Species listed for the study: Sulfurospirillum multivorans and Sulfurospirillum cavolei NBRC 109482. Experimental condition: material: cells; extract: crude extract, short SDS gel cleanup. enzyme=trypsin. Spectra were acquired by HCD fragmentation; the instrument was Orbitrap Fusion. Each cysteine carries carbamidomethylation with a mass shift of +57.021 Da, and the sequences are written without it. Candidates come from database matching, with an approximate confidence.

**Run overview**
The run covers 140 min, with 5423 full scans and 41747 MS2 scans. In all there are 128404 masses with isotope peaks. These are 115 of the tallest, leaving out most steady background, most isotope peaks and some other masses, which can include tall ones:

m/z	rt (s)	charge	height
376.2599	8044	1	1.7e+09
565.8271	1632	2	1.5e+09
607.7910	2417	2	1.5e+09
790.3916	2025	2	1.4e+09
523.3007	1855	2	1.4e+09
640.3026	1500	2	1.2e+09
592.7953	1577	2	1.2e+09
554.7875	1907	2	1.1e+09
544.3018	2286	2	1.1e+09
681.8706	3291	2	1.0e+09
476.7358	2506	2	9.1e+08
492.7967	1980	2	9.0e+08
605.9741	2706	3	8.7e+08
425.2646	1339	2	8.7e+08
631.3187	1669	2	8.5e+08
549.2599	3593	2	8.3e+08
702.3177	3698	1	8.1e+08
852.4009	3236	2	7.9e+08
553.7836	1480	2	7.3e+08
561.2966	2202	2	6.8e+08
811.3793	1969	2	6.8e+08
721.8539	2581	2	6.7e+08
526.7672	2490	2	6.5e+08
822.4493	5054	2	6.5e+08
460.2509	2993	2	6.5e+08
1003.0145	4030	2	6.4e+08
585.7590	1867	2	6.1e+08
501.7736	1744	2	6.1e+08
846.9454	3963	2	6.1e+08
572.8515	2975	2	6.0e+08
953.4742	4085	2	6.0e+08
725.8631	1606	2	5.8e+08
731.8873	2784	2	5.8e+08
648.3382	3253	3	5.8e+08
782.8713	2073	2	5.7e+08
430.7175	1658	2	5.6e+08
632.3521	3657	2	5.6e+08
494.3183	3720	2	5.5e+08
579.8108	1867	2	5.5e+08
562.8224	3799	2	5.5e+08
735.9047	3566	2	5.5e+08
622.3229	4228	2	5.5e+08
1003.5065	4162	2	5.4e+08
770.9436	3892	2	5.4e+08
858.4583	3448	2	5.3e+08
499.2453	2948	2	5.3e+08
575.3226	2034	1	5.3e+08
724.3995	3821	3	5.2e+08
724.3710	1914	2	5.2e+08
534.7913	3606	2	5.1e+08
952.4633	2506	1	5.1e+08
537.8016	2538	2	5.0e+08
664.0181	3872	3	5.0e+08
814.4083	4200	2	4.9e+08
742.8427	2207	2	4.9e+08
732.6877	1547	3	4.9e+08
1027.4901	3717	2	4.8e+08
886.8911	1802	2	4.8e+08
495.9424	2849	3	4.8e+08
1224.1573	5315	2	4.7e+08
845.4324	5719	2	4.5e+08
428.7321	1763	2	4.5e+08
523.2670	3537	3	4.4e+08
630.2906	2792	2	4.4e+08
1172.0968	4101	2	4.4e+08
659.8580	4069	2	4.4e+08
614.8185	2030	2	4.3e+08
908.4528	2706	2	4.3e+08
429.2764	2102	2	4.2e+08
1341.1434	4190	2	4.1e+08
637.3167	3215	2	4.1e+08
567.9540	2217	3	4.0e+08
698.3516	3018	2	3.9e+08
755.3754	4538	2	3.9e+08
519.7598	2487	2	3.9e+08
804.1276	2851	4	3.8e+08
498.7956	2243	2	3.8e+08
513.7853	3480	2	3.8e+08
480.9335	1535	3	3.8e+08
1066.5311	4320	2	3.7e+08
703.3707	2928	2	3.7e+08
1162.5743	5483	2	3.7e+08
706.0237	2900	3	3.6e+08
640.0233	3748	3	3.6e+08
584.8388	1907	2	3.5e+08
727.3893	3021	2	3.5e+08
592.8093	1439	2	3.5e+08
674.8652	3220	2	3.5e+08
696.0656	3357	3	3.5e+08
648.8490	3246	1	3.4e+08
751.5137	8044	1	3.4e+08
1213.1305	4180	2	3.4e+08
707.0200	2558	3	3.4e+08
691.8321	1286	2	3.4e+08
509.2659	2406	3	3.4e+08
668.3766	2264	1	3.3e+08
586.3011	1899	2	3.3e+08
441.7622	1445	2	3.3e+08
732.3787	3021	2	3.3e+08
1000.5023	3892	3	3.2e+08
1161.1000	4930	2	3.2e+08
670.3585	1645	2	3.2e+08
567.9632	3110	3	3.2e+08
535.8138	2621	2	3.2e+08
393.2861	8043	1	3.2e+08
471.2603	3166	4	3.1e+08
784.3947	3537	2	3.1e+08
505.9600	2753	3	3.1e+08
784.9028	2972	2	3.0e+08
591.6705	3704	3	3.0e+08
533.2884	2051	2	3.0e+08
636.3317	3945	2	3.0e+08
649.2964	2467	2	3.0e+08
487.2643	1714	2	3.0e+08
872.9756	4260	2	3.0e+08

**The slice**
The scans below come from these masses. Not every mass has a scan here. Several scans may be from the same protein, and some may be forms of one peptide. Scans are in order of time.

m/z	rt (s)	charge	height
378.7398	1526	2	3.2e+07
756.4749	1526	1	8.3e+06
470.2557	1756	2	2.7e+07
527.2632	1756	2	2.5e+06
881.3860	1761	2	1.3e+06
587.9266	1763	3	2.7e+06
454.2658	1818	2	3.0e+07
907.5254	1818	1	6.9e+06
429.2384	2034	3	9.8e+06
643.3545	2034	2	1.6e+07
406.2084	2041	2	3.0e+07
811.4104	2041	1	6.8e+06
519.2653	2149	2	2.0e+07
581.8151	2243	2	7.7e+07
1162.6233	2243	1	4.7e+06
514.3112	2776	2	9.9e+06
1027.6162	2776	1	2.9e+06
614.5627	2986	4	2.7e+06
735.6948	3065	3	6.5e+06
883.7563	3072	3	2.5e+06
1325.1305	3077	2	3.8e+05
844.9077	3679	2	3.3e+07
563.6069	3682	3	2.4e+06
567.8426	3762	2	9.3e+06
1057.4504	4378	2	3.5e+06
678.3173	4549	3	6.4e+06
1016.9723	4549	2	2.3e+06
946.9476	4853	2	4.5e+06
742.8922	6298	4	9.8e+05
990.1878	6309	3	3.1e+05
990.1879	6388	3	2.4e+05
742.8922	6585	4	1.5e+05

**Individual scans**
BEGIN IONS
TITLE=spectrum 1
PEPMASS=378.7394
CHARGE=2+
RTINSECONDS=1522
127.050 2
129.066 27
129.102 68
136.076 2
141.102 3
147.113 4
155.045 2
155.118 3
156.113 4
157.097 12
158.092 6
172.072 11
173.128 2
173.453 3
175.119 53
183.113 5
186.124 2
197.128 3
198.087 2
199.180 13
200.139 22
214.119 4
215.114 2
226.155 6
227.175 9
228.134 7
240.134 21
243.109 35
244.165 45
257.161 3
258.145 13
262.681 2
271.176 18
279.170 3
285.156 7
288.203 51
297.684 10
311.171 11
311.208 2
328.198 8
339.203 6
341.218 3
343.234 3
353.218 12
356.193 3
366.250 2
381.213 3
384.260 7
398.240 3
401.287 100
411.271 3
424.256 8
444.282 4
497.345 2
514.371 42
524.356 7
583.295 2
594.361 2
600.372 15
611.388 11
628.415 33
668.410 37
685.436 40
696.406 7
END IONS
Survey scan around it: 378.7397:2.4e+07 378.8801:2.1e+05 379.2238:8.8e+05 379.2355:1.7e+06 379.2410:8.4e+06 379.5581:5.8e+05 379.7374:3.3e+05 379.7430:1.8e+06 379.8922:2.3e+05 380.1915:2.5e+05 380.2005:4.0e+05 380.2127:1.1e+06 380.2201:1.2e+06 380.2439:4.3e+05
Likeliest peptide: AGNIIIR
Estimated confidence: 99%
Marked peaks: 129.066 (b2); 158.092 (y1-NH3); 172.072 (int. GN); 175.119 (y1); 199.180 (int. II-CO); 200.139 (int. NI-CO); 215.114 (a3); 227.175 (int. II); 228.134 (int. NI); 243.109 (b3); 271.176 (y2-NH3); 285.156 (int. GNI); 288.203 (y2); 328.198 (a4); 341.218 (int. NII); 356.193 (b4); 384.260 (y3-NH3); 398.240 (int. GNII); 401.287 (y3); 497.345 (y4-NH3); 514.371 (y4); 611.388 (y5-NH3); 628.415 (y5); 668.410 (y6-NH3); 685.436 (y6)

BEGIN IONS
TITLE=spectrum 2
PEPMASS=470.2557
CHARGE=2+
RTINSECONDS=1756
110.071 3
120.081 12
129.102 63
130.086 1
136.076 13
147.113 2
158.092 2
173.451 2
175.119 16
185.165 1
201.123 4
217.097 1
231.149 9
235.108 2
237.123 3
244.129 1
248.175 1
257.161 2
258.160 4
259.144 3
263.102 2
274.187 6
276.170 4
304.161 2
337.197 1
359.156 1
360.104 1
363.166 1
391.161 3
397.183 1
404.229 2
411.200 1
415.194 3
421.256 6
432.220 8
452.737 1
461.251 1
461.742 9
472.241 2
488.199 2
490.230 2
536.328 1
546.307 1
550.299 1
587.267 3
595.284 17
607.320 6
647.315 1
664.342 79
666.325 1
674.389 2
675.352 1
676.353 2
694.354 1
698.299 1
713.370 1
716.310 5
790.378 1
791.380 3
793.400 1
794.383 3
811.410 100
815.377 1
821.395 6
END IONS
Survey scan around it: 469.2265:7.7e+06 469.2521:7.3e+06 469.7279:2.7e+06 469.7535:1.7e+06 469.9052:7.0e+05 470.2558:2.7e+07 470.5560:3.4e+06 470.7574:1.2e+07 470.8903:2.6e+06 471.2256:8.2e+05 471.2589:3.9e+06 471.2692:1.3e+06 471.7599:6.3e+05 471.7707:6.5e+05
Likeliest peptide: KFGGEFVR
Estimated confidence: 99%
Marked peaks: 120.081 (immonium F); 158.092 (y1-NH3); 175.119 (y1); 248.175 (a2); 257.161 (y2-NH3); 258.160 (b2-H2O); 259.144 (b2-NH3); 274.187 (y2); 276.170 (b2); 304.161 (y5^2); 391.161 (int. FGGE); 404.229 (y3-NH3); 421.256 (y3); 461.251 (precursor-H2O^2); 461.742 (precursor-NH3^2); 550.299 (y4); 607.320 (y5); 647.315 (y6-NH3); 664.342 (y6); 666.325 (b6); 793.400 (y7-H2O); 794.383 (y7-NH3); 811.410 (y7)
Further peaks fit a co-eluting peptide: DLKDDEVYQER (3+), giving 432.220 (y3); 472.241 (b4); 587.267 (b5); 595.284 (y4); 694.354 (y5); 716.310 (b6); 815.377 (b7)

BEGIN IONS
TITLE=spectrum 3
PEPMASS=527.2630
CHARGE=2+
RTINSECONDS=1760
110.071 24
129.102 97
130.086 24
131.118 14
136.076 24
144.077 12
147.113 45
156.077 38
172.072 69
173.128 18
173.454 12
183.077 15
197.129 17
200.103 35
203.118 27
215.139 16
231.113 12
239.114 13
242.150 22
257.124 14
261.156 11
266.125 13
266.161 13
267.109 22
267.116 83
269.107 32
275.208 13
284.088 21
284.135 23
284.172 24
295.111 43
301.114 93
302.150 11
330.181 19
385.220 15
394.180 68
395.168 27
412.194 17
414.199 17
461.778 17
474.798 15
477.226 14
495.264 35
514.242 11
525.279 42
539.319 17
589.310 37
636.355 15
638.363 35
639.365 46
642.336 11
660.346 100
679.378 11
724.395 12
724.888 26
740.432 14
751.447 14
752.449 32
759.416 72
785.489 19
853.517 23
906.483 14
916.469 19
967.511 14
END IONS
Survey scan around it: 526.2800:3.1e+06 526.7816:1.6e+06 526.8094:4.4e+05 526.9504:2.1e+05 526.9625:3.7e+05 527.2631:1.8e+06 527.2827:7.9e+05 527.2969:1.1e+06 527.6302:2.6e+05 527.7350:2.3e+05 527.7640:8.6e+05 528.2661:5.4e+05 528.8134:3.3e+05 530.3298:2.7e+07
Likeliest peptide: M[Oxidation]FVAGFTHK
Estimated confidence: 99%
Marked peaks: 110.071 (immonium H); 129.102 (y1-H2O); 130.086 (y1-NH3); 147.113 (y1); 231.113 (b2-CH4SO); 266.161 (y2-H2O); 267.116 (a2); 284.172 (y2); 295.111 (b2); 330.181 (b3-CH4SO); 385.220 (y3); 394.180 (b3); 495.264 (precursor-CH4SO^2); 589.310 (y5); 642.336 (y6-H2O); 660.346 (y6); 759.416 (y7); 906.483 (y8)
Further peaks fit a co-eluting peptide: NGEIIIQQH (2+), giving 156.077 (y1); 172.072 (b2); 284.135 (y2); 301.114 (b3); 412.194 (y3); 414.199 (b4); 525.279 (y4); 638.363 (y5); 751.447 (y6)

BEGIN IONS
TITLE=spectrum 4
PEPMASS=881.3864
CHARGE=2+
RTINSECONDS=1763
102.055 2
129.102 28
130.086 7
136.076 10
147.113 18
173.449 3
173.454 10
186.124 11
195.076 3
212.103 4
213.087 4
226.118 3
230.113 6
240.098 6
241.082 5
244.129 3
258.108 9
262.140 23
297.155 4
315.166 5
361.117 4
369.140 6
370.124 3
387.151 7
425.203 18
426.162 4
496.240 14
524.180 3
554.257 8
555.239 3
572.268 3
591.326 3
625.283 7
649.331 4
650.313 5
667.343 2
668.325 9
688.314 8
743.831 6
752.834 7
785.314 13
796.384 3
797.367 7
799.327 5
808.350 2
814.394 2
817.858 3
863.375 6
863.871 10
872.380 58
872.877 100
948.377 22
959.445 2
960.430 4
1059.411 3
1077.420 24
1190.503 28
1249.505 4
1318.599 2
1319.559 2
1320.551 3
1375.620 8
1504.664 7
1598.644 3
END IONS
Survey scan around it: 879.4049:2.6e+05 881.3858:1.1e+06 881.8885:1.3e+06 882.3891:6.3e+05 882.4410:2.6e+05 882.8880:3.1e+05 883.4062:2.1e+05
Likeliest peptide: QEEGKLEYCEAYDK
Estimated confidence: 99%
Marked peaks: 102.055 (immonium E); 129.102 (y1-H2O); 130.086 (y1-NH3); 136.076 (immonium Y); 147.113 (y1); 186.124 (int. GK); 230.113 (a2); 240.098 (b2-H2O); 241.082 (b2-NH3); 244.129 (y2-H2O); 258.108 (b2); 262.140 (y2); 297.155 (int. EGK-H2O); 315.166 (int. EGK); 361.117 (int. CEA); 369.140 (b3-H2O); 370.124 (b3-NH3); 387.151 (b3); 425.203 (y3); 426.162 (b4-H2O); 496.240 (y4); 524.180 (int. YCEA); 554.257 (b5-H2O); 555.239 (b5-NH3); 572.268 (b5); 625.283 (y5); 667.343 (b6-H2O); 668.325 (b6-NH3); 688.314 (y11^2); 743.831 (y12-H2O^2); 752.834 (y12^2); 785.314 (y6); 796.384 (b7-H2O); 797.367 (b7-NH3); 799.327 (b13-H2O^2); 808.350 (y13-H2O^2); 814.394 (b7); 872.380 (precursor-H2O^2); 872.877 (precursor-NH3^2); 948.377 (y7); 959.445 (b8-H2O); 960.430 (b8-NH3); 1059.411 (y8-H2O); 1077.420 (y8); 1190.503 (y9); 1249.505 (b10-NH3); 1318.599 (y10); 1319.559 (b11-H2O); 1320.551 (b11-NH3); 1375.620 (y11); 1504.664 (y12); 1598.644 (b13-NH3)

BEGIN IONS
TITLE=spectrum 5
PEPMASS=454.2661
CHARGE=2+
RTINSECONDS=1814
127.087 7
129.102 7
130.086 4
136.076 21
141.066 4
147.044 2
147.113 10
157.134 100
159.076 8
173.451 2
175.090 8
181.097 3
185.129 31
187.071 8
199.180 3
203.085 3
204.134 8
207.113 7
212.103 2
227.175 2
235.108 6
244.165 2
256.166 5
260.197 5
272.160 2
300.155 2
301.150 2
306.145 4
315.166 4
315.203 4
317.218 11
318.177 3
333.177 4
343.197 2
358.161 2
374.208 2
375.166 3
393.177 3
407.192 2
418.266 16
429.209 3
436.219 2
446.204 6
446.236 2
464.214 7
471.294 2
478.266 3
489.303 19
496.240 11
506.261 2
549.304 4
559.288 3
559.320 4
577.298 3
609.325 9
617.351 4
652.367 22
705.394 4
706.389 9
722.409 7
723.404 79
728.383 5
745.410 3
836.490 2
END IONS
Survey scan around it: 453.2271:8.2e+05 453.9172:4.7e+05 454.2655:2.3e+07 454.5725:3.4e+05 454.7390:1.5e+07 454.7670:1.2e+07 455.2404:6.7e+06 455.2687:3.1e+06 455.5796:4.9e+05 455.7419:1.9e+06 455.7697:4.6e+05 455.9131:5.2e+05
Likeliest peptide: AIAYATGIK
Estimated confidence: 99%
Marked peaks: 129.102 (y1-H2O); 130.086 (y1-NH3); 136.076 (immonium Y); 141.066 (int. TG-H2O); 147.113 (y1); 157.134 (a2); 159.076 (int. TG); 185.129 (b2); 207.113 (int. AY-CO); 235.108 (int. AY); 256.166 (b3); 260.197 (y2); 272.160 (int. TGI); 306.145 (int. AYA); 317.218 (y3); 318.177 (y6-NH3^2); 343.197 (int. ATGI); 393.177 (int. YATG); 407.192 (int. AYAT); 418.266 (y4); 471.294 (y5-H2O); 489.303 (y5); 652.367 (y6); 705.394 (y7-H2O); 723.404 (y7); 836.490 (y8)
Further peaks fit a co-eluting peptide: GELLYEGK (2+), giving 187.071 (b2); 204.134 (y2); 300.155 (b3); 333.177 (y3); 496.240 (y4); 609.325 (y5); 722.409 (y6)

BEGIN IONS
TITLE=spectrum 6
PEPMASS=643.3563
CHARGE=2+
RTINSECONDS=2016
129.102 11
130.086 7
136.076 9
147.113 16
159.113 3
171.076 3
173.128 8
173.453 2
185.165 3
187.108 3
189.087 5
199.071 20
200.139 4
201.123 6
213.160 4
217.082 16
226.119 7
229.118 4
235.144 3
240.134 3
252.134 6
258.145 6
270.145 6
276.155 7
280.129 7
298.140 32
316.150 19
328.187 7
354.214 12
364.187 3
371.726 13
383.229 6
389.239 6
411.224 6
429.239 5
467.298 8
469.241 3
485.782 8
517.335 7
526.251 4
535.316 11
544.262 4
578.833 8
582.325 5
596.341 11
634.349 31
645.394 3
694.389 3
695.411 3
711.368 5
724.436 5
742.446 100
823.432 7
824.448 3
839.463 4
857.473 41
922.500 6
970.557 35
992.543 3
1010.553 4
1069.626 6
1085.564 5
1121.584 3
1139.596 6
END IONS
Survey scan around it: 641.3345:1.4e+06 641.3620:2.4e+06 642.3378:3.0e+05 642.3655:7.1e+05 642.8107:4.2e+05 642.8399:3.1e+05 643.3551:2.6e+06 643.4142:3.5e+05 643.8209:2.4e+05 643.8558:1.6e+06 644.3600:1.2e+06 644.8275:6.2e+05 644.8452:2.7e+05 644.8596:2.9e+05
Likeliest peptide: ESVLDPQKLEK
Estimated confidence: 99%
Marked peaks: 129.102 (y1-H2O); 130.086 (y1-NH3); 147.113 (y1); 159.113 (int. SV-CO); 185.165 (int. VL-CO); 187.108 (int. SV); 189.087 (a2); 199.071 (b2-H2O); 213.160 (int. VL); 217.082 (b2); 226.119 (int. PQ); 229.118 (int. LD); 258.145 (y2-H2O); 276.155 (y2); 298.140 (b3-H2O); 316.150 (b3); 328.187 (int. VLD); 354.214 (int. PQK); 371.726 (y6^2); 389.239 (y3); 411.224 (b4-H2O); 429.239 (b4); 467.298 (int. PQKL); 469.241 (int. DPQK); 485.782 (y8^2); 517.335 (y4); 526.251 (b5-H2O); 535.316 (y9^2); 544.262 (b5); 578.833 (y10^2); 596.341 (int. PQKLE); 634.349 (precursor-H2O^2); 645.394 (y5); 724.436 (y6-H2O); 742.446 (y6); 839.463 (y7-H2O); 857.473 (y7); 970.557 (y8); 992.543 (b9-H2O); 1010.553 (b9); 1069.626 (y9); 1121.584 (b10-H2O); 1139.596 (b10)
Further peaks fit a co-eluting peptide: SLYVETNFGKK (2+), giving 201.123 (b2); 364.187 (b3); 694.389 (y6); 823.432 (y7); 922.500 (y8); 1085.564 (y9)

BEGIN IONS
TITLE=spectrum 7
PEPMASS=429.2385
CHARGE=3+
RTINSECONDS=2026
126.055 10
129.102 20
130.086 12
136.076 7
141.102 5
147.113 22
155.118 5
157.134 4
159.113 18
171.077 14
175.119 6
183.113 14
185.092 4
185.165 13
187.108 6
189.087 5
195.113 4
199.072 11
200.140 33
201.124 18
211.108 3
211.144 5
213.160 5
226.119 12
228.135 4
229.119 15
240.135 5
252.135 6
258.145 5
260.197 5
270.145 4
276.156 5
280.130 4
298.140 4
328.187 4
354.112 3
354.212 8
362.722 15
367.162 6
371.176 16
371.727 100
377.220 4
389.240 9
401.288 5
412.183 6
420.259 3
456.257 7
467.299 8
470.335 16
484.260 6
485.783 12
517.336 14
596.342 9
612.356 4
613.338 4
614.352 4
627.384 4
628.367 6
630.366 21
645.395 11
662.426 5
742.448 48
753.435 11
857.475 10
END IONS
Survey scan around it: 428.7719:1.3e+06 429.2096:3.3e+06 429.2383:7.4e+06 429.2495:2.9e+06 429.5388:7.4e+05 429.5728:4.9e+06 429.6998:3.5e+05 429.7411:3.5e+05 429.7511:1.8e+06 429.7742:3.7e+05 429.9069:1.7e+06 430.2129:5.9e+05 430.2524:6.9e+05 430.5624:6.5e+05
The same neutral mass as scan 6, at another charge and at about the same time. Shared peaks include scan 6's y2, y3, y4, y5, y6, y6^2, y7 and y8^2.
Likeliest peptide: ESVLDPQKLEK
Estimated confidence: 99%
Marked peaks: 129.102 (y1-H2O); 130.086 (y1-NH3); 147.113 (y1); 159.113 (int. SV-CO); 185.165 (int. VL-CO); 187.108 (int. SV); 189.087 (a2); 199.072 (b2-H2O); 201.124 (int. LD-CO); 213.160 (int. VL); 226.119 (int. PQ); 229.119 (int. LD); 258.145 (y2-H2O); 276.156 (y2); 298.140 (b3-H2O); 328.187 (int. VLD); 354.212 (int. PQK); 362.722 (y6-H2O^2); 371.727 (y6^2); 389.240 (y3); 467.299 (int. PQKL); 485.783 (y8^2); 517.336 (y4); 596.342 (int. PQKLE); 627.384 (y5-H2O); 628.367 (y5-NH3); 645.395 (y5); 742.448 (y6); 857.475 (y7)

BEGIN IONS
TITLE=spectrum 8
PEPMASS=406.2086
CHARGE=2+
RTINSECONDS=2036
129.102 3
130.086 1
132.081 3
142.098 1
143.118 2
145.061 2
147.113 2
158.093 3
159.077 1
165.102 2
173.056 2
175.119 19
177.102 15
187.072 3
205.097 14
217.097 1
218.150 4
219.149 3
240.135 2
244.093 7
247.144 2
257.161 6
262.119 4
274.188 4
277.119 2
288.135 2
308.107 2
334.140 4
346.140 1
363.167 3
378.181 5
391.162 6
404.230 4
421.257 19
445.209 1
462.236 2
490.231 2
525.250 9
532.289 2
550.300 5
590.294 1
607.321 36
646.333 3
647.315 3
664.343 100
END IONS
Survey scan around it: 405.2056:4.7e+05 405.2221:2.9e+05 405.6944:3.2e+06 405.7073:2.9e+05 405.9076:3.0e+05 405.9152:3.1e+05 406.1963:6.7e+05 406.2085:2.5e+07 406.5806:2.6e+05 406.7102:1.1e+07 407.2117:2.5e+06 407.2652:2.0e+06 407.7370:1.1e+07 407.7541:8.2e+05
Relative to scan 2, this peptide measures about 128.09 Da lighter. Shared peaks include scan 2's y1, y2, y3, y4, y5 and y6.
Likeliest peptide: FGGEFVR
Estimated confidence: 99%
Marked peaks: 158.093 (y1-NH3); 159.077 (int. GE-CO); 175.119 (y1); 177.102 (a2); 187.072 (int. GE); 205.097 (b2); 219.149 (int. FV-CO); 244.093 (int. GGE); 247.144 (int. FV); 257.161 (y2-NH3); 262.119 (b3); 274.188 (y2); 277.119 (int. EF); 334.140 (int. GEF); 363.167 (a4); 391.162 (b4); 404.230 (y3-NH3); 421.257 (y3); 532.289 (y4-H2O); 550.300 (y4); 590.294 (y5-NH3); 607.321 (y5); 646.333 (y6-H2O); 647.315 (y6-NH3); 664.343 (y6)

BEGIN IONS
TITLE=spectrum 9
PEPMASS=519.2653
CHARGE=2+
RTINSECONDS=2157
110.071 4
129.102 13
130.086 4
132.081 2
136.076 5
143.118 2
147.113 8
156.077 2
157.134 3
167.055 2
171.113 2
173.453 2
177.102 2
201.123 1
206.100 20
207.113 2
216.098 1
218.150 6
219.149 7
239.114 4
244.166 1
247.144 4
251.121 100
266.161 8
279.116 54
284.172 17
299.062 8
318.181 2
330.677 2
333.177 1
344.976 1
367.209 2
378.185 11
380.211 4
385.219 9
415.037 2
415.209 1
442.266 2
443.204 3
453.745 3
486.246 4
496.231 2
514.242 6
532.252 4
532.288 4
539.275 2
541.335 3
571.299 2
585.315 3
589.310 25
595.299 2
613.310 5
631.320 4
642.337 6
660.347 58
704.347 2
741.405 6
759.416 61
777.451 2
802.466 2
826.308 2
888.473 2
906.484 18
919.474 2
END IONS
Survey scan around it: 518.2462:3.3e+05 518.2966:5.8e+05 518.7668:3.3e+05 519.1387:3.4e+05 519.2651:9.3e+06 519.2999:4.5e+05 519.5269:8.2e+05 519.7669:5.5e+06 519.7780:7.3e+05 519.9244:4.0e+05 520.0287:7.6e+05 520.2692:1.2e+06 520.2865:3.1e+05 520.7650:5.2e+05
Relative to scan 3, this peptide measures about 16.00 Da lighter. Shared peaks include that scan's y1, y2, y3, y5, y6, y7 and y8. Shifted by that mass: that scan's b2 to 279.116, b3 to 378.185.
Likeliest peptide: MFVAGFTHK
Estimated confidence: 99%
Marked peaks: 110.071 (immonium H); 129.102 (y1-H2O); 130.086 (y1-NH3); 143.118 (int. VA-CO); 147.113 (y1); 171.113 (int. VA); 219.149 (int. FV-CO); 239.114 (int. TH); 247.144 (int. FV); 251.121 (a2); 266.161 (y2-H2O); 279.116 (b2); 284.172 (y2); 318.181 (int. FVA); 330.677 (y6^2); 367.209 (y3-H2O); 378.185 (b3); 380.211 (y7^2); 385.219 (y3); 443.204 (int. GFTH); 453.745 (y8^2); 532.288 (y4); 571.299 (y5-H2O); 589.310 (y5); 642.337 (y6-H2O); 660.347 (y6); 741.405 (y7-H2O); 759.416 (y7); 888.473 (y8-H2O); 906.484 (y8)

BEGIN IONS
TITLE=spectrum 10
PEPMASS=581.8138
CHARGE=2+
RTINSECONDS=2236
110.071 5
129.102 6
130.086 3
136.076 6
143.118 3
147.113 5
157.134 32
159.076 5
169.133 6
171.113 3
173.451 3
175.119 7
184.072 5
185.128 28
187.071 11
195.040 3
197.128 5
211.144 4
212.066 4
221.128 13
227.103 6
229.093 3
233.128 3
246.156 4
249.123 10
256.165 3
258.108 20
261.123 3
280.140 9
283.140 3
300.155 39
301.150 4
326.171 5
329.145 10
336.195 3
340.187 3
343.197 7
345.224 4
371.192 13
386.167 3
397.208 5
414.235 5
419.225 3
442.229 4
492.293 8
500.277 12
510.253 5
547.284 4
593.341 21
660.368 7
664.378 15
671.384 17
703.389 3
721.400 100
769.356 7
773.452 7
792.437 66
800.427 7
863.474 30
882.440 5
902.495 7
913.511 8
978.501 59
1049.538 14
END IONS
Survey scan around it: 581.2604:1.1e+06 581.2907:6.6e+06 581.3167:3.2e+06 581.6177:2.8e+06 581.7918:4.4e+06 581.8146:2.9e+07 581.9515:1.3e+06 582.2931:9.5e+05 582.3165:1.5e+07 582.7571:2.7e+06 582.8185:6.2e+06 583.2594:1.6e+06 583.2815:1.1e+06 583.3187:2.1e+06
Likeliest peptide: LADAAGATFVAR
Estimated confidence: 99%
Marked peaks: 143.118 (int. VA-CO); 157.134 (a2); 159.076 (int. AD-CO); 171.113 (int. VA); 175.119 (y1); 185.128 (b2); 187.071 (int. AD); 221.128 (int. TF-CO); 246.156 (y2); 249.123 (int. TF); 258.108 (int. ADA); 300.155 (b3); 301.150 (int. AGAT); 329.145 (int. ADAA); 343.197 (a4); 345.224 (y3); 371.192 (b4); 414.235 (a5); 442.229 (b5); 492.293 (y4); 593.341 (y5); 664.378 (y6); 703.389 (y7-H2O); 721.400 (y7); 792.437 (y8); 863.474 (y9); 978.501 (y10); 1049.538 (y11)

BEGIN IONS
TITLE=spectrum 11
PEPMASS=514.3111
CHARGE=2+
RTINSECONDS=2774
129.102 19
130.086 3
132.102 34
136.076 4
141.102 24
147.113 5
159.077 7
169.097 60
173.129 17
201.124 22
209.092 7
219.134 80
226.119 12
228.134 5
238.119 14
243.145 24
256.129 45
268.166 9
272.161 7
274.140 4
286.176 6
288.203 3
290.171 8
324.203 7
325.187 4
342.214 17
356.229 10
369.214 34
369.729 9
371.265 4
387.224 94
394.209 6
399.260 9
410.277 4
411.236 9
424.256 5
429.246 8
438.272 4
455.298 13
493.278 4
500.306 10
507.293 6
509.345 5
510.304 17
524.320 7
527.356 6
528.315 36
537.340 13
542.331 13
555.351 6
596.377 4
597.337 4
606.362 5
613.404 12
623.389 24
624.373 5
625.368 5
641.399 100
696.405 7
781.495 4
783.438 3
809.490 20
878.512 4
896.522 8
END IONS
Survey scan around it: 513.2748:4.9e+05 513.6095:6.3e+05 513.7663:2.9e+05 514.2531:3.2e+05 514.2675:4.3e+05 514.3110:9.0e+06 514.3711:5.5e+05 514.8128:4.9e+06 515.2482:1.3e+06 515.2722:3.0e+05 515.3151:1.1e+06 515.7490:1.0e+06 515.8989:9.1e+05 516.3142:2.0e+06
Likeliest peptide: NKVSVIPASL
Estimated confidence: 99%
Marked peaks: 132.102 (y1); 141.102 (int. PA-CO); 159.077 (int. AS); 169.097 (int. PA); 201.124 (y2-H2O); 219.134 (y2); 226.119 (b2-NH3); 238.119 (int. PAS-H2O); 243.145 (b2); 256.129 (int. PAS); 268.166 (int. VSV-H2O); 272.161 (y3-H2O); 286.176 (int. VSV); 290.171 (y3); 324.203 (b3-H2O); 325.187 (b3-NH3); 342.214 (b3); 369.214 (y4-H2O); 369.729 (b7^2); 387.224 (y4); 399.260 (int. VSVI); 411.236 (b4-H2O); 429.246 (b4); 500.306 (y5); 510.304 (b5-H2O); 528.315 (b5); 613.404 (a6); 623.389 (b6-H2O); 624.373 (b6-NH3); 641.399 (b6); 781.495 (a8); 809.490 (b8); 878.512 (b9-H2O); 896.522 (b9)

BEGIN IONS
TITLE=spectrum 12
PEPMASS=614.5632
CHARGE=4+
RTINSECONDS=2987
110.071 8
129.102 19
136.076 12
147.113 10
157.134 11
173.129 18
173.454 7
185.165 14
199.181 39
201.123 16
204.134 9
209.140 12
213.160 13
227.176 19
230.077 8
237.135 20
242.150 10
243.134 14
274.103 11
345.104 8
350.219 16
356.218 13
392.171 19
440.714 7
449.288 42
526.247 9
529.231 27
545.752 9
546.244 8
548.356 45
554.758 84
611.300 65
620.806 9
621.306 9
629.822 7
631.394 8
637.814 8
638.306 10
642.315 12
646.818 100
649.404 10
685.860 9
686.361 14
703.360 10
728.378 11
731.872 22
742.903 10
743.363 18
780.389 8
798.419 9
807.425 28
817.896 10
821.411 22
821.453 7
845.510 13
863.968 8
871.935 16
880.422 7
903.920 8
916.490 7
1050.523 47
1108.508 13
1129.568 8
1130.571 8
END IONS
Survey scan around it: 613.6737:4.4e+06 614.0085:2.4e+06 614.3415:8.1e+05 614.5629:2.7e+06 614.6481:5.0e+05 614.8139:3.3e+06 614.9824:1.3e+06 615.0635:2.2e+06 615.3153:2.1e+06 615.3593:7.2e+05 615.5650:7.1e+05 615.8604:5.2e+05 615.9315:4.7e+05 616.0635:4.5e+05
Likeliest peptide: HVIVVTGDGDGLAIGGNHTIHGCR
Estimated confidence: 99%
Marked peaks: 110.071 (immonium H); 173.129 (int. VT-CO); 185.165 (int. VI-CO); 201.123 (int. VT); 209.140 (a2); 213.160 (int. VI); 230.077 (int. GDG); 237.135 (b2); 242.150 (int. GLA); 274.103 (int. TGD); 345.104 (int. GDGD); 350.219 (b3); 392.171 (y3); 440.714 (y7^2); 449.288 (b4); 526.247 (y9^2); 529.231 (y4); 545.752 (y10-H2O^2); 546.244 (y10-NH3^2); 548.356 (b5); 554.758 (y10^2); 611.300 (y11^2); 631.394 (b6-H2O); 637.814 (y12-H2O^2); 638.306 (y12-NH3^2); 642.315 (y5); 646.818 (y12^2); 649.404 (b6); 703.360 (y13^2); 731.872 (y14^2); 743.363 (y6); 817.896 (y16^2); 821.453 (b8); 880.422 (y7); 903.920 (y18^2); 1050.523 (b11); 1108.508 (y10)

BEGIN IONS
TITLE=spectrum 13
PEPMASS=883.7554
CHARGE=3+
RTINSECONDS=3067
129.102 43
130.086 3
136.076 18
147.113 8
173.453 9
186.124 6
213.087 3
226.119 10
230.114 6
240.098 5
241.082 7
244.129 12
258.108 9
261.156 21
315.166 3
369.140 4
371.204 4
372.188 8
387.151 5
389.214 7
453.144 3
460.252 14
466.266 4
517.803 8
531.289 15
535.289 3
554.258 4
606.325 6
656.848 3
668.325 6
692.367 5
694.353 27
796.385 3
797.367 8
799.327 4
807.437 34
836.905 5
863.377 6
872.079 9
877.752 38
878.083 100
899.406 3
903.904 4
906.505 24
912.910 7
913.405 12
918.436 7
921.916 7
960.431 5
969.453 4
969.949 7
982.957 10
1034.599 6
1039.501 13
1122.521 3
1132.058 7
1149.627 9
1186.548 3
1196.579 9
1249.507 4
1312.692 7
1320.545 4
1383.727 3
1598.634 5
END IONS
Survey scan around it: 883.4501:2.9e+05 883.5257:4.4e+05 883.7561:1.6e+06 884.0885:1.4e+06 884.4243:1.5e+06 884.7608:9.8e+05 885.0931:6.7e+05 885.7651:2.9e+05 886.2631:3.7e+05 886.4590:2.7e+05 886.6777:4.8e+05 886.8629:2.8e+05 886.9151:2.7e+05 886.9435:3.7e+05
Against scan 4, the neutral mass is about 887.49 Da heavier. Shared peaks include scan 4's b2, b3 and y1. Moved by the same mass, divided by the ion's charge: scan 4's y2 to 1149.627 (y10 here), y3 to 1312.692 (y11 here), y4 to 1383.727 (y12 here), y11^2 to 1132.058 (y19^2 here), y12^2 to 1196.579 (y20^2 here).
Likeliest peptide: QEEGKLEYCEAYDKVIYAAQNK
Estimated confidence: 99%
Marked peaks: 129.102 (y1-H2O); 130.086 (y1-NH3); 136.076 (immonium Y); 147.113 (y1); 186.124 (int. GK); 230.114 (a2); 240.098 (b2-H2O); 241.082 (b2-NH3); 244.129 (y2-NH3); 258.108 (b2); 261.156 (y2); 315.166 (int. EGK); 369.140 (b3-H2O); 371.204 (y3-H2O); 372.188 (y3-NH3); 387.151 (b3); 389.214 (y3); 453.144 (int. EYC); 460.252 (y4); 517.803 (y9^2); 531.289 (y5); 554.258 (b5-H2O); 656.848 (y11^2); 668.325 (b6-NH3); 692.367 (y12^2); 694.353 (y6); 796.385 (b7-H2O); 797.367 (b7-NH3); 799.327 (b13-H2O^2); 807.437 (y7); 836.905 (y14^2); 863.377 (b14-H2O^2); 877.752 (precursor-H2O^3); 878.083 (precursor-NH3^3); 906.505 (y8); 912.910 (b15-H2O^2); 913.405 (b15-NH3^2); 918.436 (y15^2); 921.916 (b15^2); 960.431 (b8-NH3); 969.453 (b16-H2O^2); 969.949 (b16-NH3^2); 982.957 (y16^2); 1034.599 (y9); 1039.501 (y17^2); 1122.521 (b19-NH3^2); 1132.058 (y19^2); 1149.627 (y10); 1186.548 (b20-NH3^2); 1196.579 (y20^2); 1249.507 (b10-NH3); 1312.692 (y11); 1320.545 (b11-NH3); 1383.727 (y12); 1598.634 (b13-NH3)

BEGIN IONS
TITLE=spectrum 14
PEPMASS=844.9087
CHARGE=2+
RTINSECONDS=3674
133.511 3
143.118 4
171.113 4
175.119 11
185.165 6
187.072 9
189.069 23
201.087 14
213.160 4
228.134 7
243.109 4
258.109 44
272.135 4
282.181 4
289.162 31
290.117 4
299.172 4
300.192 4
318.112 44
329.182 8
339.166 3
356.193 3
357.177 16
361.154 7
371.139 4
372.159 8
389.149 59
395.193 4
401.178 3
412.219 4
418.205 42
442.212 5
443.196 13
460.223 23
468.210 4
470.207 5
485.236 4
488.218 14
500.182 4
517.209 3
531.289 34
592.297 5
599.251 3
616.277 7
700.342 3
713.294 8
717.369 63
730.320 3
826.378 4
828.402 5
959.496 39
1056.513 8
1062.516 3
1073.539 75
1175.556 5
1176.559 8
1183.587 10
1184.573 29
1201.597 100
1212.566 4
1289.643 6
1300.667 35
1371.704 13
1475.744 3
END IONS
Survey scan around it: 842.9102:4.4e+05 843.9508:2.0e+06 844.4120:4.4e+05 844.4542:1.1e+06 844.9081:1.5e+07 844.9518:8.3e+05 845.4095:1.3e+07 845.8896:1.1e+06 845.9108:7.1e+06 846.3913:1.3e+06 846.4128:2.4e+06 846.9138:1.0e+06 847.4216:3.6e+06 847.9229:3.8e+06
Likeliest peptide: MGEAVQNLEWIENR
Estimated confidence: 99%
Marked peaks: 143.118 (int. AV-CO); 171.113 (int. AV); 175.119 (y1); 187.072 (int. GE); 189.069 (b2); 201.087 (int. EA); 228.134 (int. VQ); 243.109 (int. QN); 258.109 (int. GEA); 272.135 (y2-NH3); 289.162 (y2); 290.117 (a3); 299.172 (int. AVQ); 318.112 (b3); 339.166 (int. NLE-H2O); 356.193 (int. QNL); 357.177 (int. NLE); 361.154 (a4); 371.139 (b4-H2O); 389.149 (b4); 401.178 (y3-NH3); 418.205 (y3); 460.223 (a5); 470.207 (b5-H2O); 485.236 (int. QNLE); 488.218 (b5); 531.289 (y4); 592.297 (y9-H2O^2); 599.251 (b6-NH3); 616.277 (b6); 700.342 (y5-NH3); 713.294 (b7-NH3); 717.369 (y5); 730.320 (b7); 826.378 (b8-NH3); 828.402 (y6-H2O); 959.496 (y7); 1056.513 (y8-NH3); 1073.539 (y8); 1183.587 (y9-H2O); 1184.573 (y9-NH3); 1201.597 (y9); 1300.667 (y10); 1371.704 (y11)

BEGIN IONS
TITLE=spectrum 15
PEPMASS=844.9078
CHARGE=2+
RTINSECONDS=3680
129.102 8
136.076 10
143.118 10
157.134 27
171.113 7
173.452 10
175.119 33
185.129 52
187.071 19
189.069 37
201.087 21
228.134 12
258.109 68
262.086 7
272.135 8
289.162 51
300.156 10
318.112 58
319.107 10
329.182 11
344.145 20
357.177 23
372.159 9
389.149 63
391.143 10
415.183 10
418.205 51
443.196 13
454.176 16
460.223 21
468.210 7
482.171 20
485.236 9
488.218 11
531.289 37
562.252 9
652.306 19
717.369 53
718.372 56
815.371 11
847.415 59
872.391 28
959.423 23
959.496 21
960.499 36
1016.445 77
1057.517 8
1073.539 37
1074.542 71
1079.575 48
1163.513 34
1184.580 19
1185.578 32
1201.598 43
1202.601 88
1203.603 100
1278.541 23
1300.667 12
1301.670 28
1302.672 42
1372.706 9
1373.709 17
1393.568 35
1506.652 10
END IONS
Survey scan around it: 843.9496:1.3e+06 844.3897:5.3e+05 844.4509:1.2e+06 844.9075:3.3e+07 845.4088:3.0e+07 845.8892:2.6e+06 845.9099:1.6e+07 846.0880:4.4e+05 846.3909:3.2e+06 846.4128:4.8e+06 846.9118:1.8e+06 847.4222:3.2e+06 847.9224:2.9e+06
Same precursor as scan 14 and at about the same time. The peaks in common include that scan's y2, y3, y4, y5, y7, y8, y9 and y10.
Likeliest peptide: MGEAVQNLEWIENR
Estimated confidence: 99%
Marked peaks: 175.119 (y1); 189.069 (b2); 258.109 (int. GEA); 272.135 (y2-NH3); 289.162 (y2); 300.156 (int. EAV); 318.112 (b3); 357.177 (int. NLE); 389.149 (b4); 418.205 (y3); 460.223 (a5); 485.236 (int. QNLE); 488.218 (b5); 531.289 (y4); 717.369 (y5); 959.496 (y7); 1073.539 (y8); 1184.580 (y9-NH3); 1201.598 (y9); 1300.667 (y10)

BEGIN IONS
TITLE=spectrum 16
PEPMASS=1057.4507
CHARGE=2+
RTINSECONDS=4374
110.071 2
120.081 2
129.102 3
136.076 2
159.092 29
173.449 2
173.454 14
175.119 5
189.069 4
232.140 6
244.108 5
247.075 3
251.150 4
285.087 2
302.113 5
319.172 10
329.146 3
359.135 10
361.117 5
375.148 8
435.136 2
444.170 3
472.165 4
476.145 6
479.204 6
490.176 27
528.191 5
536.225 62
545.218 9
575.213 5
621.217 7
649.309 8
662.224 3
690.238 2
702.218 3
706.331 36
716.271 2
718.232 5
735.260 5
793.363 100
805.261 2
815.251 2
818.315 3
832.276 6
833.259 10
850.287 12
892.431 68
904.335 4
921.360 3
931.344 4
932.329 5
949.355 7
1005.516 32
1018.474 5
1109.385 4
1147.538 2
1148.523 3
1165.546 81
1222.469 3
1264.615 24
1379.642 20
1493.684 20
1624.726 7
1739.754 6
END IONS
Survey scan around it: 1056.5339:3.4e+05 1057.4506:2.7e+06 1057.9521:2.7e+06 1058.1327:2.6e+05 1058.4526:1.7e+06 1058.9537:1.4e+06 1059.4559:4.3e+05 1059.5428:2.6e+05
Likeliest peptide: MGWDMNDVCIVSGIGCSGR
Estimated confidence: 99%
Marked peaks: 159.092 (immonium W); 175.119 (y1); 189.069 (b2); 232.140 (y2); 244.108 (int. GW); 247.075 (int. DM); 302.113 (int. WD); 319.172 (y3); 329.146 (int. NDV); 359.135 (int. GWD); 361.117 (int. DMN); 375.148 (b3); 472.165 (b4-H2O); 476.145 (int. DMND); 479.204 (y4); 490.176 (b4); 536.225 (y5); 621.217 (b5); 649.309 (y6); 706.331 (y7); 718.232 (b6-NH3); 735.260 (b6); 793.363 (y8); 832.276 (b7-H2O); 833.259 (b7-NH3); 850.287 (b7); 892.431 (y9); 921.360 (a8); 931.344 (b8-H2O); 932.329 (b8-NH3); 949.355 (b8); 1005.516 (y10); 1109.385 (b9); 1147.538 (y11-H2O); 1148.523 (y11-NH3); 1165.546 (y11); 1222.469 (b10); 1264.615 (y12); 1379.642 (y13); 1493.684 (y14); 1624.726 (y15); 1739.754 (y16)

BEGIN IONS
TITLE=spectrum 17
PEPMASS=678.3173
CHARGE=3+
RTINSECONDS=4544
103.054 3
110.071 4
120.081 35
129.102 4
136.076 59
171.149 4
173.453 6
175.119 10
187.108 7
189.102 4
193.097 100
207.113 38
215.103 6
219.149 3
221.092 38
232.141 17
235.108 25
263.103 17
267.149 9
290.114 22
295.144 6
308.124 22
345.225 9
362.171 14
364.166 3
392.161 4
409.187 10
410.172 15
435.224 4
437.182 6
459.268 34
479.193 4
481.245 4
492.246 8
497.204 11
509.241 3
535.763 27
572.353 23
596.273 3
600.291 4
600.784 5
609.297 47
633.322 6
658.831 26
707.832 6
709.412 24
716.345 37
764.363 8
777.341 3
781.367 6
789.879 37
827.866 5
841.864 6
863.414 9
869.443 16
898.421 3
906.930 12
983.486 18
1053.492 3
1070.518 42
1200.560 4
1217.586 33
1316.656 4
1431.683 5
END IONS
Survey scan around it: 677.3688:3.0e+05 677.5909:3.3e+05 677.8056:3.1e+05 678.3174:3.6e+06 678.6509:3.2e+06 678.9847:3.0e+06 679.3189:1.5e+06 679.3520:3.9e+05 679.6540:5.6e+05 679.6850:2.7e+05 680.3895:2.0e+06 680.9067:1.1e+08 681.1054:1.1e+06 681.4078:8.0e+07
Likeliest peptide: GYSFFDVFSNCHINLGR
Estimated confidence: 99%
Marked peaks: 110.071 (immonium H); 120.081 (immonium F); 136.076 (immonium Y); 175.119 (y1); 187.108 (int. DV-CO); 193.097 (a2); 207.113 (int. SF-CO); 215.103 (int. DV); 221.092 (b2); 232.141 (y2); 235.108 (int. SF); 263.103 (int. FD); 267.149 (int. FF-CO); 290.114 (b3-H2O); 295.144 (int. FF); 308.124 (b3); 345.225 (y3); 362.171 (int. FDV); 410.172 (int. FFD); 435.224 (y7^2); 437.182 (b4-H2O); 459.268 (y4); 492.246 (y8^2); 497.204 (int. SFFD); 509.241 (int. FFDV); 535.763 (y9^2); 572.353 (y5); 600.291 (y10-H2O^2); 600.784 (y10-NH3^2); 609.297 (y10^2); 658.831 (y11^2); 707.832 (y12-NH3^2); 709.412 (y6); 716.345 (y12^2); 781.367 (y13-NH3^2); 789.879 (y13^2); 863.414 (y14^2); 869.443 (y7); 898.421 (y15-NH3^2); 906.930 (y15^2); 983.486 (y8); 1053.492 (y9-NH3); 1070.518 (y9); 1200.560 (y10-NH3); 1217.586 (y10); 1316.656 (y11); 1431.683 (y12)

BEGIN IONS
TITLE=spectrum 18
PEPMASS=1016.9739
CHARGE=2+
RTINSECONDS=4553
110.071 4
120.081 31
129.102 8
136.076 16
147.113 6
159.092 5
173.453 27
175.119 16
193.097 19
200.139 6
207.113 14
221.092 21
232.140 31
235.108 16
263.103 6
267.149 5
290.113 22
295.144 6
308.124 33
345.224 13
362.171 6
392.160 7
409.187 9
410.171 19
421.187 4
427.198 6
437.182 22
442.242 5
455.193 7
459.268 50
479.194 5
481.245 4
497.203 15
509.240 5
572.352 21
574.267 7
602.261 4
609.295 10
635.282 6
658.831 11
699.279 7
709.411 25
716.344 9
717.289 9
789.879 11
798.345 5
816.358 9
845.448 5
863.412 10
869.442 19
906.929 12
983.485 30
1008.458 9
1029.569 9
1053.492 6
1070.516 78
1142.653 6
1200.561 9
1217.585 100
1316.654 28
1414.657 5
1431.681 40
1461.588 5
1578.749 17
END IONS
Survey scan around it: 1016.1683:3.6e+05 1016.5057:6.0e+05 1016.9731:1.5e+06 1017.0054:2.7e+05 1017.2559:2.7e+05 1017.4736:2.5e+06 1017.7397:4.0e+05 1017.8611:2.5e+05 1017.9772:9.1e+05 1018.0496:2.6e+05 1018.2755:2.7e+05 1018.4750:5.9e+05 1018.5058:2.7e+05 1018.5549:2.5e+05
The same neutral mass as scan 17, in a different charge state and at about the same time. Recurring here: scan 17's y10^2, y11, y11^2, y12, y12^2, y13^2, y14^2 and y15^2.
Likeliest peptide: GYSFFDVFSNCHINLGR
Estimated confidence: 99%
Marked peaks: 110.071 (immonium H); 120.081 (immonium F); 136.076 (immonium Y); 175.119 (y1); 193.097 (a2); 207.113 (int. SF-CO); 221.092 (b2); 232.140 (y2); 235.108 (int. SF); 263.103 (int. FD); 267.149 (int. FF-CO); 290.113 (b3-H2O); 295.144 (int. FF); 308.124 (b3); 345.224 (y3); 362.171 (int. FDV); 410.171 (int. FFD); 427.198 (a4); 437.182 (b4-H2O); 442.242 (y4-NH3); 455.193 (b4); 459.268 (y4); 497.203 (int. SFFD); 509.240 (int. FFDV); 572.352 (y5); 574.267 (a5); 602.261 (b5); 609.295 (y10^2); 658.831 (y11^2); 699.279 (b6-H2O); 709.411 (y6); 716.344 (y12^2); 717.289 (b6); 789.879 (y13^2); 798.345 (b7-H2O); 816.358 (b7); 863.412 (y14^2); 869.442 (y7); 906.929 (y15^2); 983.485 (y8); 1008.458 (precursor-NH3^2); 1053.492 (y9-NH3); 1070.516 (y9); 1200.561 (y10-NH3); 1217.585 (y10); 1316.654 (y11); 1414.657 (y12-NH3); 1431.681 (y12); 1461.588 (b12); 1578.749 (y13)

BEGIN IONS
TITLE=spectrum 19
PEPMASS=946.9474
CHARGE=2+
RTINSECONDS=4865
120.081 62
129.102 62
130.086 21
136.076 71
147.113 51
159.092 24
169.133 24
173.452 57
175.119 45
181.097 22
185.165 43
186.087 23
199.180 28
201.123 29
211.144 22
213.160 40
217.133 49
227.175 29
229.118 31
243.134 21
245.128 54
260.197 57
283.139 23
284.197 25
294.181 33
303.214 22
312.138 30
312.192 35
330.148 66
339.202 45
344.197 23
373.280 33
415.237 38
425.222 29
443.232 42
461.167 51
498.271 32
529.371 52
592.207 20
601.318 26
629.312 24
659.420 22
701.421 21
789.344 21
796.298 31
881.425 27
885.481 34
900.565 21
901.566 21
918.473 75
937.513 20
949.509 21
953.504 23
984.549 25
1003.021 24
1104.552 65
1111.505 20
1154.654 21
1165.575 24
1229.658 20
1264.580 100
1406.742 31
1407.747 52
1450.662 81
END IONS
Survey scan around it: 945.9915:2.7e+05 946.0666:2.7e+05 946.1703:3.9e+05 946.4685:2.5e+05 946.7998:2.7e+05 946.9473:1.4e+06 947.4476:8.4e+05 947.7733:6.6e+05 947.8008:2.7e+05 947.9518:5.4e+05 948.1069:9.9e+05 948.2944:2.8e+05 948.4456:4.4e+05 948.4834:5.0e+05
Likeliest peptide: MPTLWCWGCGDGVILK
Estimated confidence: 99%
Marked peaks: 129.102 (y1-H2O); 130.086 (y1-NH3); 147.113 (y1); 159.092 (immonium W); 260.197 (y2); 294.181 (int. PTL-H2O); 312.138 (b3-H2O); 312.192 (int. PTL); 330.148 (b3); 373.280 (y3); 415.237 (a4); 425.222 (b4-H2O); 443.232 (b4); 498.271 (int. PTLW); 529.371 (y5); 601.318 (a5); 629.312 (b5); 701.421 (y7); 789.344 (b6); 881.425 (y15^2); 918.473 (y9); 1104.552 (y10); 1264.580 (y11); 1450.662 (y12)

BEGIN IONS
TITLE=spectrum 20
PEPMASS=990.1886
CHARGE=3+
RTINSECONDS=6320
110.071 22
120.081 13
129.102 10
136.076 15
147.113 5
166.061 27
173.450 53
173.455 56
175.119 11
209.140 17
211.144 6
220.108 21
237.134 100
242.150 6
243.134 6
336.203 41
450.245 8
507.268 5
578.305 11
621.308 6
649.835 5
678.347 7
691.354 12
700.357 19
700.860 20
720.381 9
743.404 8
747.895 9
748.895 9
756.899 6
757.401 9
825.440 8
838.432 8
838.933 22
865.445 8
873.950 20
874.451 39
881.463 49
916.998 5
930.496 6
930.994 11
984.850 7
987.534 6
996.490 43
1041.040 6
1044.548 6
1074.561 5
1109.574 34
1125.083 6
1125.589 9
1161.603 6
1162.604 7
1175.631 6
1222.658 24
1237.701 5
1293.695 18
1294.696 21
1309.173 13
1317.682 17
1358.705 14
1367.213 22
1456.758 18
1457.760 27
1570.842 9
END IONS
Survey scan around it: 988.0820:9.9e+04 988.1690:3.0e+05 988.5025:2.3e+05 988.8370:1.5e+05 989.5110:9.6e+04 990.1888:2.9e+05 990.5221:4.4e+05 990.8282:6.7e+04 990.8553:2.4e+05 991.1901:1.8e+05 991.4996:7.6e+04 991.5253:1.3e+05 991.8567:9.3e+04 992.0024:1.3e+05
Likeliest peptide: VHVGNNVGIGVDHTIYALIDGFVQFQR
Estimated confidence: 99%
Marked peaks: 110.071 (immonium H); 120.081 (immonium F); 136.076 (immonium Y); 175.119 (y1); 209.140 (a2); 237.134 (b2); 336.203 (b3); 450.245 (y3); 507.268 (b5); 578.305 (y4); 621.308 (b6); 649.835 (b13^2); 691.354 (b14-H2O^2); 700.357 (b14^2); 700.860 (b14^2 13C); 720.381 (b7); 747.895 (b15-H2O^2); 756.899 (b15^2); 757.401 (b15^2 13C); 838.432 (b16^2); 873.950 (b17^2); 874.451 (b17^2 13C); 881.463 (y7); 930.496 (b18^2); 930.994 (b18^2 13C); 996.490 (y8); 1044.548 (b20^2); 1109.574 (y9); 1125.083 (y20^2); 1125.589 (y20^2 13C); 1161.603 (b12); 1162.604 (b12 13C); 1222.658 (y10); 1293.695 (y11); 1294.696 (y11 13C); 1456.758 (y12); 1457.760 (y12 13C)

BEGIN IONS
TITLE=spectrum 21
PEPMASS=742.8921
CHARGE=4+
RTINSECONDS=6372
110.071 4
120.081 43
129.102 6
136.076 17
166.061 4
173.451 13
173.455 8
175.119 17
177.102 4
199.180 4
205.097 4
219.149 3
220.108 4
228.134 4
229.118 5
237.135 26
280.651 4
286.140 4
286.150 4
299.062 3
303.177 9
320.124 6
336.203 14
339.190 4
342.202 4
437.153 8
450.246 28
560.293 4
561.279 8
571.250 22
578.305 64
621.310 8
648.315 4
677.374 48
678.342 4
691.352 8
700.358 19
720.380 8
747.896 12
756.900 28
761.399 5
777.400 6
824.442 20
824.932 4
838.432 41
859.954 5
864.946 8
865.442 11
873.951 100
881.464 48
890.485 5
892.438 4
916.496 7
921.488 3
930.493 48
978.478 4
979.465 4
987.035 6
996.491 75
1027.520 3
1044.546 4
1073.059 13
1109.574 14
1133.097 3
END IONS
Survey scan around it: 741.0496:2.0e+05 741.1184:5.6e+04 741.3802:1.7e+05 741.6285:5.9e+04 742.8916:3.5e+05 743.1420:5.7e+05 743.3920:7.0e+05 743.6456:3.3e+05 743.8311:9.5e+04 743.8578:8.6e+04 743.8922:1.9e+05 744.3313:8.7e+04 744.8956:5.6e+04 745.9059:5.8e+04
Same neutral mass as scan 20, in a different charge state. Recurring here: scan 20's b18^2, b20^2, y1, y3, y4, y7, y8 and y9.
Likeliest peptide: VHVGNNVGIGVDHTIYALIDGFVQFQR
Estimated confidence: 99%
Marked peaks: 110.071 (immonium H); 120.081 (immonium F); 136.076 (immonium Y); 175.119 (y1); 177.102 (int. GF-CO); 205.097 (int. GF); 228.134 (int. VQ); 229.118 (int. ID); 237.135 (b2); 286.140 (int. IDG); 286.150 (y2-NH3); 303.177 (y2); 320.124 (int. DGF); 336.203 (b3); 339.190 (y5^2); 342.202 (int. LID); 450.246 (y3); 560.293 (y4-H2O); 561.279 (y4-NH3); 578.305 (y4); 621.310 (b6); 677.374 (y5); 691.352 (b14-H2O^2); 700.358 (b14^2); 720.380 (b7); 747.896 (b15-H2O^2); 756.900 (b15^2); 777.400 (b8); 824.442 (y6); 838.432 (b16^2); 864.946 (b17-H2O^2); 865.442 (b17-NH3^2); 873.951 (b17^2); 881.464 (y7); 890.485 (b9); 921.488 (b18-H2O^2); 930.493 (b18^2); 978.478 (y8-H2O); 979.465 (y8-NH3); 987.035 (b19^2); 996.491 (y8); 1044.546 (b20^2); 1073.059 (b21^2); 1109.574 (y9)

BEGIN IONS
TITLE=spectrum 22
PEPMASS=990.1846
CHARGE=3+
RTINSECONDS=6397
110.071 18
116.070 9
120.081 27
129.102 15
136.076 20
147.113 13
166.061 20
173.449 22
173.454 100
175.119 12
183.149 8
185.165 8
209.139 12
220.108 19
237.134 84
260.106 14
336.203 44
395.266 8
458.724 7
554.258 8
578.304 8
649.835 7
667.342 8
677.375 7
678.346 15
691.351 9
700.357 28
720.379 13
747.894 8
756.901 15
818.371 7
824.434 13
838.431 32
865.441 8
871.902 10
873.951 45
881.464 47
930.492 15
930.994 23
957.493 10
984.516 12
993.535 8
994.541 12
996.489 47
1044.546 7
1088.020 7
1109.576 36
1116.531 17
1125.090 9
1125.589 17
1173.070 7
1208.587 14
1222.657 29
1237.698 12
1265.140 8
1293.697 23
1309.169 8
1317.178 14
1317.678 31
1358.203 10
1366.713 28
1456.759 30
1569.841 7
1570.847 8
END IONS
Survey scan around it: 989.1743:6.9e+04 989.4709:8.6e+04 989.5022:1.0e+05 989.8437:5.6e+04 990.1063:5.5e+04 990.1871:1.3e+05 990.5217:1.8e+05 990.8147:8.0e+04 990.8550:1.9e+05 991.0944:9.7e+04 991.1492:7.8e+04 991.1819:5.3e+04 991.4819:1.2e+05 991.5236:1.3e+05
Same neutral mass as scan 21, in a different charge state and at about the same time. Shared peaks include scan 21's b20^2, y1, y4, y5, y6, y7, y8 and y9.
Likeliest peptide: VHVGNNVGIGVDHTIYALIDGFVQFQR
Estimated confidence: 99%
Marked peaks: 110.071 (immonium H); 120.081 (immonium F); 136.076 (immonium Y); 175.119 (y1); 209.139 (a2); 237.134 (b2); 336.203 (b3); 578.304 (y4); 649.835 (b13^2); 677.375 (y5); 691.351 (b14-H2O^2); 700.357 (b14^2); 720.379 (b7); 747.894 (b15-H2O^2); 756.901 (b15^2); 824.434 (y6); 838.431 (b16^2); 865.441 (b17-NH3^2); 873.951 (b17^2); 881.464 (y7); 930.492 (b18^2); 930.994 (b18^2 13C); 984.516 (precursor-NH3^3); 996.489 (y8); 1044.546 (b20^2); 1109.576 (y9); 1125.090 (y20^2); 1125.589 (y20^2 13C); 1222.657 (y10); 1293.697 (y11); 1317.178 (y24^2); 1317.678 (y24^2 13C); 1358.203 (y25-NH3^2); 1366.713 (y25^2); 1456.759 (y12); 1569.841 (y13); 1570.847 (y13 13C)

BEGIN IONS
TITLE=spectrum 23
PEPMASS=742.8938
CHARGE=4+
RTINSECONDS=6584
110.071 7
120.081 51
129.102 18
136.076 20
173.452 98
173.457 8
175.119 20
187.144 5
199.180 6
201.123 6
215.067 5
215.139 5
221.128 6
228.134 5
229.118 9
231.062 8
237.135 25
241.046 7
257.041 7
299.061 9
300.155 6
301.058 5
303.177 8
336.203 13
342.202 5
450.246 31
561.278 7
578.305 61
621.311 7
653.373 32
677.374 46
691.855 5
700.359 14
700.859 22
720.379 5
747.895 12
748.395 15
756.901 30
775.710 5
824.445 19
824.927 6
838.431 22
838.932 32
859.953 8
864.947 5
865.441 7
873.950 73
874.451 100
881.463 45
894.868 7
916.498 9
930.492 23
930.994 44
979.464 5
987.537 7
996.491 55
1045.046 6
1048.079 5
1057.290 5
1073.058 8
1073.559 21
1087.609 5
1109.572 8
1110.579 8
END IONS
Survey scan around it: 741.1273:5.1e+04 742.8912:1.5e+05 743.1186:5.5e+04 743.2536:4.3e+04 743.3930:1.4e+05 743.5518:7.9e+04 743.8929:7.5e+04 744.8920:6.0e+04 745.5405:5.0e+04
The same neutral mass as scan 20, in a different charge state, but 4 min later. Recurring here: that scan's b17^2, b18^2, y1, y3, y4, y7, y8 and y9.
Likeliest peptide: VHVGNNVGIGVDHTIYALIDGFVQFQR
Estimated confidence: 99%
Marked peaks: 110.071 (immonium H); 120.081 (immonium F); 136.076 (immonium Y); 175.119 (y1); 187.144 (int. TI-CO); 201.123 (int. ID-CO); 215.139 (int. TI); 228.134 (int. VQ); 229.118 (int. ID); 237.135 (b2); 303.177 (y2); 336.203 (b3); 342.202 (int. LID); 450.246 (y3); 561.278 (y4-NH3); 578.305 (y4); 621.311 (b6); 677.374 (y5); 700.359 (b14^2); 700.859 (b14^2 13C); 720.379 (b7); 747.895 (b15-H2O^2); 748.395 (b15-H2O^2 13C); 756.901 (b15^2); 824.445 (y6); 838.431 (b16^2); 838.932 (b16^2 13C); 864.947 (b17-H2O^2); 865.441 (b17-NH3^2); 873.950 (b17^2); 874.451 (b17^2 13C); 881.463 (y7); 930.492 (b18^2); 930.994 (b18^2 13C); 979.464 (y8-NH3); 996.491 (y8); 1073.058 (b21^2); 1109.572 (y9); 1110.579 (y9 13C)

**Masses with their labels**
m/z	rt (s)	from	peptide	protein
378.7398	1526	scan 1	AGNIIIR	rpmA
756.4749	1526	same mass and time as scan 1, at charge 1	AGNIIIR	rpmA
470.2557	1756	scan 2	KFGGEFVR	rpmA
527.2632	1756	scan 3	M[Oxidation]FVAGFTHK	oorB
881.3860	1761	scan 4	QEEGKLEYCEAYDK	oorB
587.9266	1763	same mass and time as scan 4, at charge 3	QEEGKLEYCEAYDK	oorB
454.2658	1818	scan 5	AIAYATGIK	oorB
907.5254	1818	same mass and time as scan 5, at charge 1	AIAYATGIK	oorB
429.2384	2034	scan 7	ESVLDPQKLEK	oorB
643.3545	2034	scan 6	ESVLDPQKLEK	oorB
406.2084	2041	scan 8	FGGEFVR	rpmA
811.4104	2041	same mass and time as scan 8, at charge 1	FGGEFVR	rpmA
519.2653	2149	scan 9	MFVAGFTHK	oorB
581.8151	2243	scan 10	LADAAGATFVAR	oorB
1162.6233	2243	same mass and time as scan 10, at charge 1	LADAAGATFVAR	oorB
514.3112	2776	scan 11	NKVSVIPASL	rpmA
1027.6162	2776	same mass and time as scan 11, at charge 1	NKVSVIPASL	rpmA
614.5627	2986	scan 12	HVIVVTGDGDGLAIGGNHTIHGCR	oorB
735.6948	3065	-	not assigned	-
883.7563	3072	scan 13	QEEGKLEYCEAYDKVIYAAQNK	oorB
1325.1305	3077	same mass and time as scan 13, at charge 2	QEEGKLEYCEAYDKVIYAAQNK	oorB
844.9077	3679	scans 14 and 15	MGEAVQNLEWIENR	oorB
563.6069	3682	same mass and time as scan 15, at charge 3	MGEAVQNLEWIENR	oorB
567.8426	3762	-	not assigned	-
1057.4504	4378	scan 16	MGWDMNDVCIVSGIGCSGR	oorB
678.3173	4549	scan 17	GYSFFDVFSNCHINLGR	oorB
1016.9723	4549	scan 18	GYSFFDVFSNCHINLGR	oorB
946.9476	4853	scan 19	MPTLWCWGCGDGVILK	oorB
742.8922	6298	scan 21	VHVGNNVGIGVDHTIYALIDGFVQFQR	rpmA
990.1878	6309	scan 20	VHVGNNVGIGVDHTIYALIDGFVQFQR	rpmA
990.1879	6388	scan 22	VHVGNNVGIGVDHTIYALIDGFVQFQR	rpmA
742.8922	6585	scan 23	VHVGNNVGIGVDHTIYALIDGFVQFQR	rpmA

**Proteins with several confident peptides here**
- Scans 1, 2, 8, 11, 20, 21, 22 and 23: 5 peptides of Large ribosomal subunit protein bL27 (rpmA, A0AA86AKJ3). These scans cover residues 25-39, 45-71 and 77-86 of its 86 residues.
- Scans 3, 4, 5, 6, 7, 9, 10, 12, 13, 14, 15, 16, 17, 18 and 19: 11 peptides of 2-oxoglutarate oxidoreductase, beta subunit (oorB, A0AA86DZE6). These scans cover residues 14-29, 38-56, 73-81, 88-111, 160-208, 212-225 and 251-272 of its 277 residues.